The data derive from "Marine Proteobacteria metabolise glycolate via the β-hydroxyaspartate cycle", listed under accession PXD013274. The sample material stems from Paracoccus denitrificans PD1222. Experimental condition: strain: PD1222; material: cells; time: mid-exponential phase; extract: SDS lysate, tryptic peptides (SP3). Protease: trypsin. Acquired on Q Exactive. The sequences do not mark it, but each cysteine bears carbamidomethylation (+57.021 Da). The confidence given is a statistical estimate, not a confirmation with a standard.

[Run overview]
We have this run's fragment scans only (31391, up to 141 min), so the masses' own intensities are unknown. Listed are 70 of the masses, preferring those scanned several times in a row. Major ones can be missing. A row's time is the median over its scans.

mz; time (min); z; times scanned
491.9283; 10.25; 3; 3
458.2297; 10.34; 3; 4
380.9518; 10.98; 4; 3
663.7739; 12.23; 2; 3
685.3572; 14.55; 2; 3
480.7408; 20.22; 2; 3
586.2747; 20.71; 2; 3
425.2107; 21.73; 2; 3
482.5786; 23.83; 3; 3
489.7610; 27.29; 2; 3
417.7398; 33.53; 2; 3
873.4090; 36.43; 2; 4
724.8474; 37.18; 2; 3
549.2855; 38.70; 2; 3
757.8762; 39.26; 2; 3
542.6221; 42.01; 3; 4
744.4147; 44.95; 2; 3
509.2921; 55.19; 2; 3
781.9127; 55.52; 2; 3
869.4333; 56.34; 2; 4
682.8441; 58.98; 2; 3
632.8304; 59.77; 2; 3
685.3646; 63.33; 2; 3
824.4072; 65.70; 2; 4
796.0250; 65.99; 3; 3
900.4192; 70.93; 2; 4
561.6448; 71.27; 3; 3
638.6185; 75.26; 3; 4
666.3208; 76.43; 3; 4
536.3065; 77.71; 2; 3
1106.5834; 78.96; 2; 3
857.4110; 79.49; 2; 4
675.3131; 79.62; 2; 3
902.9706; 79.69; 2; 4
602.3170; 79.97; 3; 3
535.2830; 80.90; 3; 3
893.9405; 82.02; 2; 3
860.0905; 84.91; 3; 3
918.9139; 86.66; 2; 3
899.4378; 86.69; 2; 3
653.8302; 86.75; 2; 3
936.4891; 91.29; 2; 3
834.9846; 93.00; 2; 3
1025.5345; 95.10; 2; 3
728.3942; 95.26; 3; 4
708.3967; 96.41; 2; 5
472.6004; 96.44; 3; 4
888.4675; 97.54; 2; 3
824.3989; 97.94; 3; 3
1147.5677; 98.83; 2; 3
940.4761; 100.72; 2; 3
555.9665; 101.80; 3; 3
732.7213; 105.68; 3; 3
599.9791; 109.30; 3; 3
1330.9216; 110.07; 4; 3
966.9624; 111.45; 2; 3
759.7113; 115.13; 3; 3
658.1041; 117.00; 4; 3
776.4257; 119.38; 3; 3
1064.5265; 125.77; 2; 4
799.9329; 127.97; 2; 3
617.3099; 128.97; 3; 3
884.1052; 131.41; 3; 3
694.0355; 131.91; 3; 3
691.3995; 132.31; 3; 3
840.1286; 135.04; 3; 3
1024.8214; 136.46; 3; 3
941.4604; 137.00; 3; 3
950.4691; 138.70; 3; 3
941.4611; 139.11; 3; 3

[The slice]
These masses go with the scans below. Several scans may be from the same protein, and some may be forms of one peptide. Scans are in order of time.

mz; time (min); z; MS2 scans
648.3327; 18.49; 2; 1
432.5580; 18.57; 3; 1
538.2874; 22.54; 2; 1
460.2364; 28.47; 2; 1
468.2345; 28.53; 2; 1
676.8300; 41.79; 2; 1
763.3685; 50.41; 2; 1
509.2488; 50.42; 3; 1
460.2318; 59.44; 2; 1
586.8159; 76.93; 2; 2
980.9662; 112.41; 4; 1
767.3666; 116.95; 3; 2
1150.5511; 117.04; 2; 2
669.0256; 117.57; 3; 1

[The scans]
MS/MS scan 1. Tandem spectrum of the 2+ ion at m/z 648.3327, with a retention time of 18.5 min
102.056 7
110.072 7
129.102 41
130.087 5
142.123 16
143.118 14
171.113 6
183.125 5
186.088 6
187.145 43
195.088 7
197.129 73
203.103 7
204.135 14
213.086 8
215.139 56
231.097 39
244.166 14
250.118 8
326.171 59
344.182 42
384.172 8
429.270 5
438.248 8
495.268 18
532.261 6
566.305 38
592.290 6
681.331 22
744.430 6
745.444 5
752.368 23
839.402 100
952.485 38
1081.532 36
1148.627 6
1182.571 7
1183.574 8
Shortlist:
* ITEISADAGPHGK - 0.99
Protein: 3-hydroxyacyl-[acyl-carrier-protein] dehydratase FabA (Pden_1649, A1B2K2)
Annotation:
839.402,y_9
197.129,b_2-H2O
326.171,b_3-H2O
215.139,b_2
187.145,a_2
344.182,b_3
129.102,y_1-H2O
231.097,internal TE
566.305,y_6
952.485,y_10
1081.532,y_11
752.368,y_8
681.331,y_7
495.268,y_5
204.135,y_2
438.248,y_4
213.086,internal TE-H2O
1183.574,y_12 iso1
1182.571,y_12
203.103,internal TE-CO
110.072,immonium H
102.056,immonium E
195.088,internal HG
532.261,y_11-H2O²⁺
130.087,y_1-NH3

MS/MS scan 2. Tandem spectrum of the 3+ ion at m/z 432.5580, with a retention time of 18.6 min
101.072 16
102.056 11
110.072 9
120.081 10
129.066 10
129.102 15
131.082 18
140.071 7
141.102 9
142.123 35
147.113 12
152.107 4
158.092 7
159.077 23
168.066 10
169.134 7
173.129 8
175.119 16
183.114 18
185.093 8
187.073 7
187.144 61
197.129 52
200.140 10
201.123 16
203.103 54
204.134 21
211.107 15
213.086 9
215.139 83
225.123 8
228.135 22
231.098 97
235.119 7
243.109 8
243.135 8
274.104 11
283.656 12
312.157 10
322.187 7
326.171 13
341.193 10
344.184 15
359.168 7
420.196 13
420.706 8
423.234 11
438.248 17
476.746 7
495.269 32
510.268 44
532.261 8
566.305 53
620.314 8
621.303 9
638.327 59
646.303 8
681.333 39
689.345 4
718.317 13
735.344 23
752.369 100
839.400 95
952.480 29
The same neutral mass as scan 1, at another charge and at about the same time. Shared peaks include that scan's y_2, y_4, y_5, y_6, y_7, y_8, y_9 and y_10.
Shortlist:
* ITEISADAGPHGK - 0.99
Protein: 3-hydroxyacyl-[acyl-carrier-protein] dehydratase FabA (Pden_1649, A1B2K2)
Annotation:
752.369,y_8
231.098,internal TE
839.400,y_9
215.139,b_2
187.144,a_2
203.103,internal TE-CO
566.305,y_6
197.129,b_2-H2O
681.333,y_7
495.269,y_5
952.480,y_10
735.344,y_8-NH3
159.077,internal SA
204.134,y_2
131.082,internal SA-CO
183.114,internal IS-H2O
438.248,y_4
201.123,internal IS
101.072,internal AG-CO
129.102,y_1-H2O
344.184,b_3
326.171,b_3-H2O
147.113,y_1
283.656,y_6²⁺
274.104,internal SAD
102.056,immonium E
341.193,y_3
129.066,internal AG
213.086,internal TE-H2O
110.072,immonium H
173.129,internal IS-CO
243.135,internal EI
225.123,internal EI-H2O
532.261,y_11-H2O²⁺
476.746,y_10²⁺
235.119,internal PH
187.073,internal AD

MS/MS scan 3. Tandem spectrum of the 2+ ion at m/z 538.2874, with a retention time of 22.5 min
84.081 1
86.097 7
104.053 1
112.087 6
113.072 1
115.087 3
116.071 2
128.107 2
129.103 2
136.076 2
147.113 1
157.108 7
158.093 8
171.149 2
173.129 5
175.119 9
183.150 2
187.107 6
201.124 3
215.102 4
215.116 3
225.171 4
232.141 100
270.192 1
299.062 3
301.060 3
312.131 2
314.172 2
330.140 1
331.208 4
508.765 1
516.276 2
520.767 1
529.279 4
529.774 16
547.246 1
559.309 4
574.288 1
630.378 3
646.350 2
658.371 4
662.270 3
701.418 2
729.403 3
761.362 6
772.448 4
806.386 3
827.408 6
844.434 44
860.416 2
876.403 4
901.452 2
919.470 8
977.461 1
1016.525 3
Shortlist:
* RLTMGVADGR - 0.99
Protein: 3-hydroxyacyl-[acyl-carrier-protein] dehydratase FabA (Pden_1649, A1B2K2)
Annotation:
232.141,y_2
844.434,b_8
529.774,precursor-NH3²⁺
175.119,y_1
158.093,y_1-NH3
919.470,y_9
86.097,immonium L/I
157.108,y_1-H2O
112.087,immonium R-NH3
827.408,b_8-NH3
529.279,precursor-H2O²⁺
559.309,b_5
658.371,b_6
806.386,y_8
729.403,b_7
215.116,y_2-NH3
630.378,a_6
701.418,a_7
901.452,b_9
574.288,y_6
330.140,y_3-NH3
270.192,b_2
104.053,immonium M
Likely also present: VTDDSIDVGR, 2+, precursor 538.76. Ions: b_2 201.124, y_3 331.208, y_6 646.350, y_8 876.403, y_9 977.461

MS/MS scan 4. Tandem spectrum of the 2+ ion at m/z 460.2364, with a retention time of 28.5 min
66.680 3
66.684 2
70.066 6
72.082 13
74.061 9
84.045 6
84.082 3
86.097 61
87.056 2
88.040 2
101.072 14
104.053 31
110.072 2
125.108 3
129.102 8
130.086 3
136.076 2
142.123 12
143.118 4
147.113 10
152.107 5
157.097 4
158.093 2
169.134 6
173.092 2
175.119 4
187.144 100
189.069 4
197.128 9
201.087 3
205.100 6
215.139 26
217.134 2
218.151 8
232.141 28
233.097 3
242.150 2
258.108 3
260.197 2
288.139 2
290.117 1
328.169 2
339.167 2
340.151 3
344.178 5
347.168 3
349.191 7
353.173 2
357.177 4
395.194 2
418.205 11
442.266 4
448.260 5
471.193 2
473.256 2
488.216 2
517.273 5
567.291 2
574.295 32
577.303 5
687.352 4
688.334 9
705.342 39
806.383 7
Relative to scan 3, this peptide measures about 156.10 Da lighter. The peaks in common include that scan's y_1, y_2, y_6 and y_8. Shifted by that mass: scan 3's b_8 to 688.334 (b_7 here).
Shortlist:
* LTMGVADGR - 0.99
Protein: 3-hydroxyacyl-[acyl-carrier-protein] dehydratase FabA (Pden_1649, A1B2K2)
Annotation:
187.144,a_2
86.097,immonium L/I
705.342,y_7
574.295,y_6
104.053,immonium M
232.141,y_2
215.139,b_2
72.082,immonium V
418.205,y_4
74.061,immonium T
688.334,b_7
197.128,b_2-H2O
129.102,internal GV-CO
806.383,y_8
205.100,internal TM-CO
517.273,y_5
157.097,internal GV
175.119,y_1
189.069,internal MG
233.097,internal TM
347.168,y_3
328.169,b_3-H2O
288.139,internal MGV
88.040,immonium D
353.173,y_7²⁺
158.093,y_1-NH3
290.117,internal TMG

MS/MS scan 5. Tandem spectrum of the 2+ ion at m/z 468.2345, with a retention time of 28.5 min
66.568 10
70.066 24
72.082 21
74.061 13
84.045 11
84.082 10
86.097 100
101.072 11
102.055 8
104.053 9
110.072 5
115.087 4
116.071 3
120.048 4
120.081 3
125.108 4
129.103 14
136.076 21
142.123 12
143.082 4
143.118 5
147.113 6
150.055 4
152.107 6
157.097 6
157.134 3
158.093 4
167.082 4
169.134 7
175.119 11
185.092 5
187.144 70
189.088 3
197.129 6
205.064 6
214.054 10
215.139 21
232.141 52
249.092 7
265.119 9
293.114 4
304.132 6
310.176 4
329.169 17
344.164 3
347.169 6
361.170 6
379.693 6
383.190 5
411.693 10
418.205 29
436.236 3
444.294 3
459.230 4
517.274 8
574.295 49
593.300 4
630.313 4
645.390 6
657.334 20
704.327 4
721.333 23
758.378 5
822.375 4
Relative to scan 4, this peptide measures about 16.00 Da heavier. The peaks in common include scan 4's b_2, y_1, y_2, y_3, y_4, y_5 and y_6. Shifted by that mass, divided by the ion's charge: scan 4's b_7 to 704.327, y_7 to 721.333, y_7²⁺ to 361.170, y_8 to 822.375.
Shortlist:
* LTM[Oxidation]GVADGR - 0.99
Protein: 3-hydroxyacyl-[acyl-carrier-protein] dehydratase FabA (Pden_1649, A1B2K2)
Annotation:
86.097,immonium L/I
187.144,a_2
232.141,y_2
574.295,y_6
418.205,y_4
721.333,y_7
72.082,immonium V
215.139,b_2
657.334,y_7-CH4SO
329.169,y_7-CH4SO²⁺
129.103,internal GV-CO
74.061,immonium T
175.119,y_1
411.693,y_8²⁺
104.053,immonium M
517.274,y_5
249.092,internal TM[Oxidation]
361.170,y_7²⁺
197.129,b_2-H2O
304.132,internal M[Oxidation]GV
347.169,y_3
379.693,y_8-CH4SO²⁺
157.097,internal GV
205.064,internal M[Oxidation]G
758.378,y_8-CH4SO
704.327,b_7
822.375,y_8
158.093,y_1-NH3
459.230,precursor-H2O²⁺
436.236,precursor-CH4SO²⁺
344.164,b_3-H2O

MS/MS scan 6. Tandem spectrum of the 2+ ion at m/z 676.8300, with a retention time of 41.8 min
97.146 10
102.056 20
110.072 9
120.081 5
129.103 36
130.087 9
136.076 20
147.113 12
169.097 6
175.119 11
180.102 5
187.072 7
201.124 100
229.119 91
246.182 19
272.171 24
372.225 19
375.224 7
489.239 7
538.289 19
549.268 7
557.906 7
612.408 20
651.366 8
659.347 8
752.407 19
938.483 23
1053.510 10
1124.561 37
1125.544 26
Shortlist:
* VEADGETIYEVK - 0.99
Protein: 3-hydroxyacyl-[acyl-carrier-protein] dehydratase FabA (Pden_1649, A1B2K2)
Annotation:
201.124,a_2
229.119,b_2
129.103,y_1-H2O
938.483,y_8
102.056,immonium E
136.076,immonium Y
246.182,y_2
538.289,y_4
147.113,y_1
1053.510,y_9
130.087,y_1-NH3
651.366,y_5
375.224,y_3
187.072,internal AD

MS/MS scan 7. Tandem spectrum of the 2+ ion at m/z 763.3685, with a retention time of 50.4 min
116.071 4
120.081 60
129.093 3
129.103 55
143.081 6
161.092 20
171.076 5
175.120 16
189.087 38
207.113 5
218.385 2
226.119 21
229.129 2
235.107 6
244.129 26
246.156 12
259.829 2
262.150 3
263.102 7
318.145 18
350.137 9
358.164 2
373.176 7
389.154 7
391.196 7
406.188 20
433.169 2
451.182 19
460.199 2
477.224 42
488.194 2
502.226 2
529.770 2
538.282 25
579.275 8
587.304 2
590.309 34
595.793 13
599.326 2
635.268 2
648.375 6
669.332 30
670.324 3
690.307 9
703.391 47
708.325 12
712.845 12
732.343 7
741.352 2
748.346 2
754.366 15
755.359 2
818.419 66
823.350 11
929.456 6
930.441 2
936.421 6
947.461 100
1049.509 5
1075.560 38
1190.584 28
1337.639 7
Shortlist:
* TSFDKEDLLACAR - 0.99
Protein: 3-hydroxyacyl-[acyl-carrier-protein] dehydratase FabA (Pden_1649, A1B2K2)
Annotation:
947.461,y_8
818.419,y_7
120.081,immonium F
703.391,y_6
477.224,y_4
189.087,b_2
1075.560,y_9
590.309,y_5
669.332,y_11²⁺
1190.584,y_10
244.129,internal DK
538.282,y_9²⁺
161.092,a_2
406.188,y_3
451.182,b_4
318.145,b_3-H2O
175.120,y_1
754.366,precursor-H2O²⁺
595.793,y_10²⁺
246.156,y_2
712.845,y_12²⁺
708.325,b_6
823.350,b_7
350.137,internal SFD
690.307,b_6-H2O
579.275,b_5
1337.639,y_11
263.102,internal FD
391.196,internal FDK
235.107,internal SF
936.421,b_8
929.456,y_8-H2O
171.076,b_2-H2O
207.113,internal SF-CO
1049.509,b_9
529.770,y_9-NH3²⁺
229.129,y_2-NH3
433.169,b_4-H2O
930.441,y_8-NH3
358.164,internal EDL
460.199,y_4-NH3

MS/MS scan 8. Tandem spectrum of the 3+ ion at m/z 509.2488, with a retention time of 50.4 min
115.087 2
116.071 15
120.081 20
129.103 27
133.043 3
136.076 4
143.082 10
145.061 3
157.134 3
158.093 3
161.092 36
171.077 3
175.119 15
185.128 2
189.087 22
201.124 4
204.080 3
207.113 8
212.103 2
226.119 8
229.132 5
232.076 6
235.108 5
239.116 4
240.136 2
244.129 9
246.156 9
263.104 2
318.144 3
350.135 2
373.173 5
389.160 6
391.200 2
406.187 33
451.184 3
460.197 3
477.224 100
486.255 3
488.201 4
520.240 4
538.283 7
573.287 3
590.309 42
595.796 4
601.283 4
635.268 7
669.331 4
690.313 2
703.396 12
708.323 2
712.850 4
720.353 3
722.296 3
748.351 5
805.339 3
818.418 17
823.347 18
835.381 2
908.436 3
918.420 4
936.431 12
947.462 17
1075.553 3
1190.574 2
The same neutral mass as scan 7, in a different charge state and at about the same time. Shared peaks include scan 7's y_7, y_8, y_9, y_9²⁺, y_10, y_10²⁺, y_11²⁺ and y_12²⁺.
Shortlist:
* TSFDKEDLLACAR - 0.99
Protein: 3-hydroxyacyl-[acyl-carrier-protein] dehydratase FabA (Pden_1649, A1B2K2)
Annotation:
477.224,y_4
590.309,y_5
161.092,a_2
406.187,y_3
189.087,b_2
120.081,immonium F
823.347,b_7
947.462,y_8
818.418,y_7
175.119,y_1
936.431,b_8
703.396,y_6
246.156,y_2
244.129,internal DK
207.113,internal SF-CO
538.283,y_9²⁺
389.160,y_3-NH3
232.076,internal AC
229.132,y_2-NH3
373.173,internal DKE
235.108,internal SF
669.331,y_11²⁺
488.201,internal DKED
520.240,internal FDKE
918.420,b_8-H2O
595.796,y_10²⁺
239.116,y_4²⁺
712.850,y_12²⁺
157.134,internal LA-CO
158.093,y_1-NH3
908.436,a_8
460.197,y_4-NH3
318.144,b_3-H2O
573.287,y_5-NH3
1075.553,y_9
805.339,b_7-H2O
451.184,b_4
486.255,internal KEDL
133.043,immonium C(cam)
204.080,internal AC-CO
171.077,b_2-H2O
708.323,b_6
185.128,internal LA
350.135,internal SFD
391.200,internal FDK
690.313,b_6-H2O
1190.574,y_10
263.104,internal FD

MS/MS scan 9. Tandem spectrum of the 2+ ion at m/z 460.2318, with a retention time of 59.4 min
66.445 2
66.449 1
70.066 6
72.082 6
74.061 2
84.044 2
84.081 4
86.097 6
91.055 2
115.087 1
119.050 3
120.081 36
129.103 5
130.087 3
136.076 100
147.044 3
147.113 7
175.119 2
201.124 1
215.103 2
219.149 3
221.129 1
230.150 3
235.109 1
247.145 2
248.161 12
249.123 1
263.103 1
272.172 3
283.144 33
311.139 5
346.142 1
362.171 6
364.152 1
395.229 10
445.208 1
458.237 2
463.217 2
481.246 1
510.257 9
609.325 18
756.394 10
Shortlist:
* YFVDFTK - 0.99
Protein: 3-hydroxyacyl-[acyl-carrier-protein] dehydratase FabA (Pden_1649, A1B2K2)
Annotation:
136.076,immonium Y
120.081,immonium F
283.144,a_2
609.325,y_5
248.161,y_2
756.394,y_6
395.229,y_3
510.257,y_4
147.113,y_1
362.171,internal FVD
72.082,immonium V
129.103,y_1-H2O
311.139,b_2
84.081,immonium K-NH3
130.087,y_1-NH3
230.150,y_2-H2O
219.149,internal FV-CO
247.145,internal FV
215.103,internal VD
463.217,internal VDFT
74.061,immonium T
364.152,internal DFT
263.103,internal DF
249.123,internal FT
235.109,internal DF-CO
221.129,internal FT-CO
346.142,internal DFT-H2O

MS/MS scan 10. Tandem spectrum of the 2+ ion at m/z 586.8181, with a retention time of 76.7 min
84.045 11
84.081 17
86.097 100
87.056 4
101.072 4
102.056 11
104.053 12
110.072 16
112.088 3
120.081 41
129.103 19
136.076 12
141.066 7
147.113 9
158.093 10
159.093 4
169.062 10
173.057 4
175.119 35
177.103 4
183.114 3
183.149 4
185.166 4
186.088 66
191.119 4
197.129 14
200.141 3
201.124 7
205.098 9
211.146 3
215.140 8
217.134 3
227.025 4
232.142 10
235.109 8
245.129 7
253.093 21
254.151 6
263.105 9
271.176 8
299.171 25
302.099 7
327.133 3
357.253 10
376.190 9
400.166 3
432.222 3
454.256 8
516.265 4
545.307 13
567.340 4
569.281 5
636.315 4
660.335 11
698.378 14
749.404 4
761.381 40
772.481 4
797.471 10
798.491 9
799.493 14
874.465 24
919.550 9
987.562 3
Shortlist:
* ANILTDLAEGR - 0.99
Protein: Probable DNA 3'-5' helicase RecG (Pden_4082, A1B9F4)
Annotation:
86.097,immonium L/I
186.088,b_2
761.381,y_7
175.119,y_1
299.171,b_3
874.465,y_8
197.129,internal LT-H2O
545.307,y_5
660.335,y_6
102.056,immonium E
84.045,immonium E-H2O
169.062,b_2-NH3
232.142,y_2
158.093,a_2
215.140,internal LT
271.176,a_3
87.056,immonium N
432.222,y_4
112.088,immonium R-NH3
Likely also present: FDLVMLAAHR, 2+, precursor 586.81. Ions: b_2 263.105, b_3 376.190, y_4 454.256, y_5 567.340, y_6 698.378

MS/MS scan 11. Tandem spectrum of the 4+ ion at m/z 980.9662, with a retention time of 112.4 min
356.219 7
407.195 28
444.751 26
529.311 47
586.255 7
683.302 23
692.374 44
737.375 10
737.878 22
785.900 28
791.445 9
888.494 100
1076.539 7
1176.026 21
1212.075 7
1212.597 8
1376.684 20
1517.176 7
Shortlist:
* IELFDGMAQMVHPDHIGAEGSDPPPDFEPVYPLSGR - 0.60
* something else - 0.40
Protein: Probable DNA 3'-5' helicase RecG (Pden_4082, A1B9F4), if the peptide is right
Annotation:
888.494,y_8
529.311,y_5
692.374,y_6
785.900,y_14²⁺
407.195,internal DPPP
444.751,y_8²⁺
683.302,internal PPPDFE
1176.026,b_22²⁺
1376.684,y_12
737.375,y_13²⁺
791.445,y_7
1517.176,b_28²⁺
586.255,internal PPDFE
356.219,b_3

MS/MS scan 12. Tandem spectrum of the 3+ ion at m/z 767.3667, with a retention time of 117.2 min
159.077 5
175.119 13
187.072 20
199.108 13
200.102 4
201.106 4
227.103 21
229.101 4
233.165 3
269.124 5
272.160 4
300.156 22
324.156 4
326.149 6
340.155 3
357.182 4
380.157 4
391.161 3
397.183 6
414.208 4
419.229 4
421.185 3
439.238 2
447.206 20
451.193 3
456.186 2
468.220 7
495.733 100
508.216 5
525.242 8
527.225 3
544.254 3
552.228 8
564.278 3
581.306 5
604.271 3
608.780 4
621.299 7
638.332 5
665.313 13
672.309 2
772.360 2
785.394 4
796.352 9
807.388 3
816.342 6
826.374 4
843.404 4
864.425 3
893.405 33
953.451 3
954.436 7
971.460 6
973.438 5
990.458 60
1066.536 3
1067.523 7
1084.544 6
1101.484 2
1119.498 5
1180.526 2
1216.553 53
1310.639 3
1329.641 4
Shortlist:
* GELFGPGNAQLPEPPMLMMDR - 0.99
Protein: 3-hydroxyacyl-[acyl-carrier-protein] dehydratase FabA (Pden_1649, A1B2K2)
Annotation:
495.733,y_8²⁺
990.458,y_8
1216.553,y_10
893.405,y_7
300.156,b_3
227.103,internal PE
187.072,b_2
447.206,y_7²⁺
199.108,internal PE-CO
175.119,y_1
665.313,y_5
796.352,y_6
552.228,y_4
468.220,internal PGNAQ
1067.523,b_11-NH3
954.436,b_10-NH3
971.460,b_10
1084.544,b_11
326.149,internal GPGN
269.124,internal PGN
159.077,a_2
1119.498,y_9
581.306,internal PGNAQL
973.438,y_8-NH3
229.101,internal PM
826.374,b_9-NH3
1329.641,y_11
201.106,internal PM-CO
843.404,b_9
324.156,y_5-H2O²⁺
200.102,internal AQ
272.160,a_3
608.780,y_10²⁺
421.185,y_3
953.451,b_10-H2O
1066.536,b_11-H2O
604.271,internal PMLMM
1310.639,b_13
772.360,b_8
1101.484,y_9-H2O
439.238,internal PPML

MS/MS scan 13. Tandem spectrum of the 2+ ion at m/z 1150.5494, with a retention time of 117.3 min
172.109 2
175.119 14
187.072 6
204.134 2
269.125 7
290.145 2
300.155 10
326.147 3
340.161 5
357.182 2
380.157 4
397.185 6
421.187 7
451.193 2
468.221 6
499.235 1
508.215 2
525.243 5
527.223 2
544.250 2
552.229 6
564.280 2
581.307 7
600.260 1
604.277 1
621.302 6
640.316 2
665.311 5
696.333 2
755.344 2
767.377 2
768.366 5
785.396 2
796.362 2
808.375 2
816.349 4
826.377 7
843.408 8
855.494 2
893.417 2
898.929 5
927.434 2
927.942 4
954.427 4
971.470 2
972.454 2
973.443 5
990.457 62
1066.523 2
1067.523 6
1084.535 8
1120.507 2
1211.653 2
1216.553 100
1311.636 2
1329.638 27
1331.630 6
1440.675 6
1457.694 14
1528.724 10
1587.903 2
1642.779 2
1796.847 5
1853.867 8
Same neutral mass as scan 12, in a different charge state and at about the same time. Recurring here: scan 12's y_3, y_4, y_5, y_6, y_7, y_8, y_10 and y_11.
Shortlist:
* GELFGPGNAQLPEPPMLMMDR - 0.99
Protein: 3-hydroxyacyl-[acyl-carrier-protein] dehydratase FabA (Pden_1649, A1B2K2)
Annotation:
1216.553,y_10
990.457,y_8
1329.638,y_11
1457.694,y_12
175.119,y_1
1528.724,y_13
300.155,b_3
1853.867,y_17
1084.535,b_11
843.408,b_9
581.307,internal PGNAQL
269.125,internal PGN
826.377,b_9-NH3
421.187,y_3
468.221,internal PGNAQ
187.072,b_2
1067.523,b_11-NH3
552.229,y_4
1440.675,y_12-NH3
665.311,y_5
1796.847,y_16
973.443,y_8-NH3
898.929,y_16²⁺
340.161,internal PGNA
954.427,b_10-NH3
927.942,y_17²⁺ iso1
326.147,internal GPGN
755.344,b_8-NH3
1066.523,b_11-H2O
893.417,y_7
927.434,y_17²⁺
1642.779,y_14
290.145,y_2
1311.636,y_11-H2O
796.362,y_6
640.316,b_7-H2O
972.454,y_8-H2O
971.470,b_10
600.260,y_10-NH3²⁺

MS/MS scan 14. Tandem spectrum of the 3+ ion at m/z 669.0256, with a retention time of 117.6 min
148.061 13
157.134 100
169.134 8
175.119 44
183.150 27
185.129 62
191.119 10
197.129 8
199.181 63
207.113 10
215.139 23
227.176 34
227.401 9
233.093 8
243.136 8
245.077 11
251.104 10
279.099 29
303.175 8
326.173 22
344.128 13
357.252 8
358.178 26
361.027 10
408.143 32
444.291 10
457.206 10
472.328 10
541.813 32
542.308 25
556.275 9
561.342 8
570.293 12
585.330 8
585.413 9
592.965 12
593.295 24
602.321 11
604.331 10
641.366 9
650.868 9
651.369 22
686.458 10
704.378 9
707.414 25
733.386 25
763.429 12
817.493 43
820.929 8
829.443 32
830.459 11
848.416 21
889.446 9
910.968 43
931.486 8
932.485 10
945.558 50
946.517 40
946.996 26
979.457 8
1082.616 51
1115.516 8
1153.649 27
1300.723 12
Shortlist:
* LAYDELFAHQMTLALLR - 0.99
Protein: Probable DNA 3'-5' helicase RecG (Pden_4082, A1B9F4)
Annotation:
157.134,a_2
199.181,internal LL-CO
185.129,b_2
1082.616,y_9
945.558,y_8
175.119,y_1
910.968,y_15²⁺
817.493,y_7
227.176,internal LL
829.443,y_14²⁺
541.813,y_9²⁺
408.143,internal YDE
279.099,internal YD
1153.649,y_10
707.414,y_12²⁺
215.139,internal TL
1300.723,y_11
245.077,internal DE
472.328,y_4
251.104,internal YD-CO
686.458,y_6
585.413,y_5
650.868,y_11²⁺
197.129,internal TL-H2O
243.136,internal EL
820.929,y_14-NH3²⁺

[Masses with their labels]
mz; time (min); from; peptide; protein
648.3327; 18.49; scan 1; ITEISADAGPHGK; 3-hydroxyacyl-[acyl-carrier-protein] dehydratase FabA (A1B2K2)
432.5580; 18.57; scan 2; ITEISADAGPHGK; 3-hydroxyacyl-[acyl-carrier-protein] dehydratase FabA (A1B2K2)
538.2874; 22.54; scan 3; RLTMGVADGR; 3-hydroxyacyl-[acyl-carrier-protein] dehydratase FabA (A1B2K2)
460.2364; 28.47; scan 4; LTMGVADGR; 3-hydroxyacyl-[acyl-carrier-protein] dehydratase FabA (A1B2K2)
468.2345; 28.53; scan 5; LTM[Oxidation]GVADGR; 3-hydroxyacyl-[acyl-carrier-protein] dehydratase FabA (A1B2K2)
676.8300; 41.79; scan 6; VEADGETIYEVK; 3-hydroxyacyl-[acyl-carrier-protein] dehydratase FabA (A1B2K2)
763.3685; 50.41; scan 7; TSFDKEDLLACAR; 3-hydroxyacyl-[acyl-carrier-protein] dehydratase FabA (A1B2K2)
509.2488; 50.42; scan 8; TSFDKEDLLACAR; 3-hydroxyacyl-[acyl-carrier-protein] dehydratase FabA (A1B2K2)
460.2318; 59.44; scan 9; YFVDFTK; 3-hydroxyacyl-[acyl-carrier-protein] dehydratase FabA (A1B2K2)
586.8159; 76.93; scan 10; ANILTDLAEGR; Probable DNA 3'-5' helicase RecG (A1B9F4)
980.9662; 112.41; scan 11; IELFDGMAQMVHPDHIGAEGSDPPPDFEPVYPLSGR (uncertain); Probable DNA 3'-5' helicase RecG (A1B9F4), if the peptide is right
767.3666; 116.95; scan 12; GELFGPGNAQLPEPPMLMMDR; 3-hydroxyacyl-[acyl-carrier-protein] dehydratase FabA (A1B2K2)
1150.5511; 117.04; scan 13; GELFGPGNAQLPEPPMLMMDR; 3-hydroxyacyl-[acyl-carrier-protein] dehydratase FabA (A1B2K2)
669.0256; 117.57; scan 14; LAYDELFAHQMTLALLR; Probable DNA 3'-5' helicase RecG (A1B9F4)

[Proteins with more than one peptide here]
- Scans 1, 2, 3, 4, 5, 6, 7, 8, 9, 12 and 13: 7 peptides of 3-hydroxyacyl-[acyl-carrier-protein] dehydratase FabA (Pden_1649, A1B2K2). These scans cover residues 6-52, 127-133 and 139-160 of its 169 residues.
- Scans 10 and 14: 2 peptides of Probable DNA 3'-5' helicase RecG (Pden_4082, A1B9F4). These scans cover residues 223-239 and 360-370 of its 697 residues. Scan 11 may belong here too.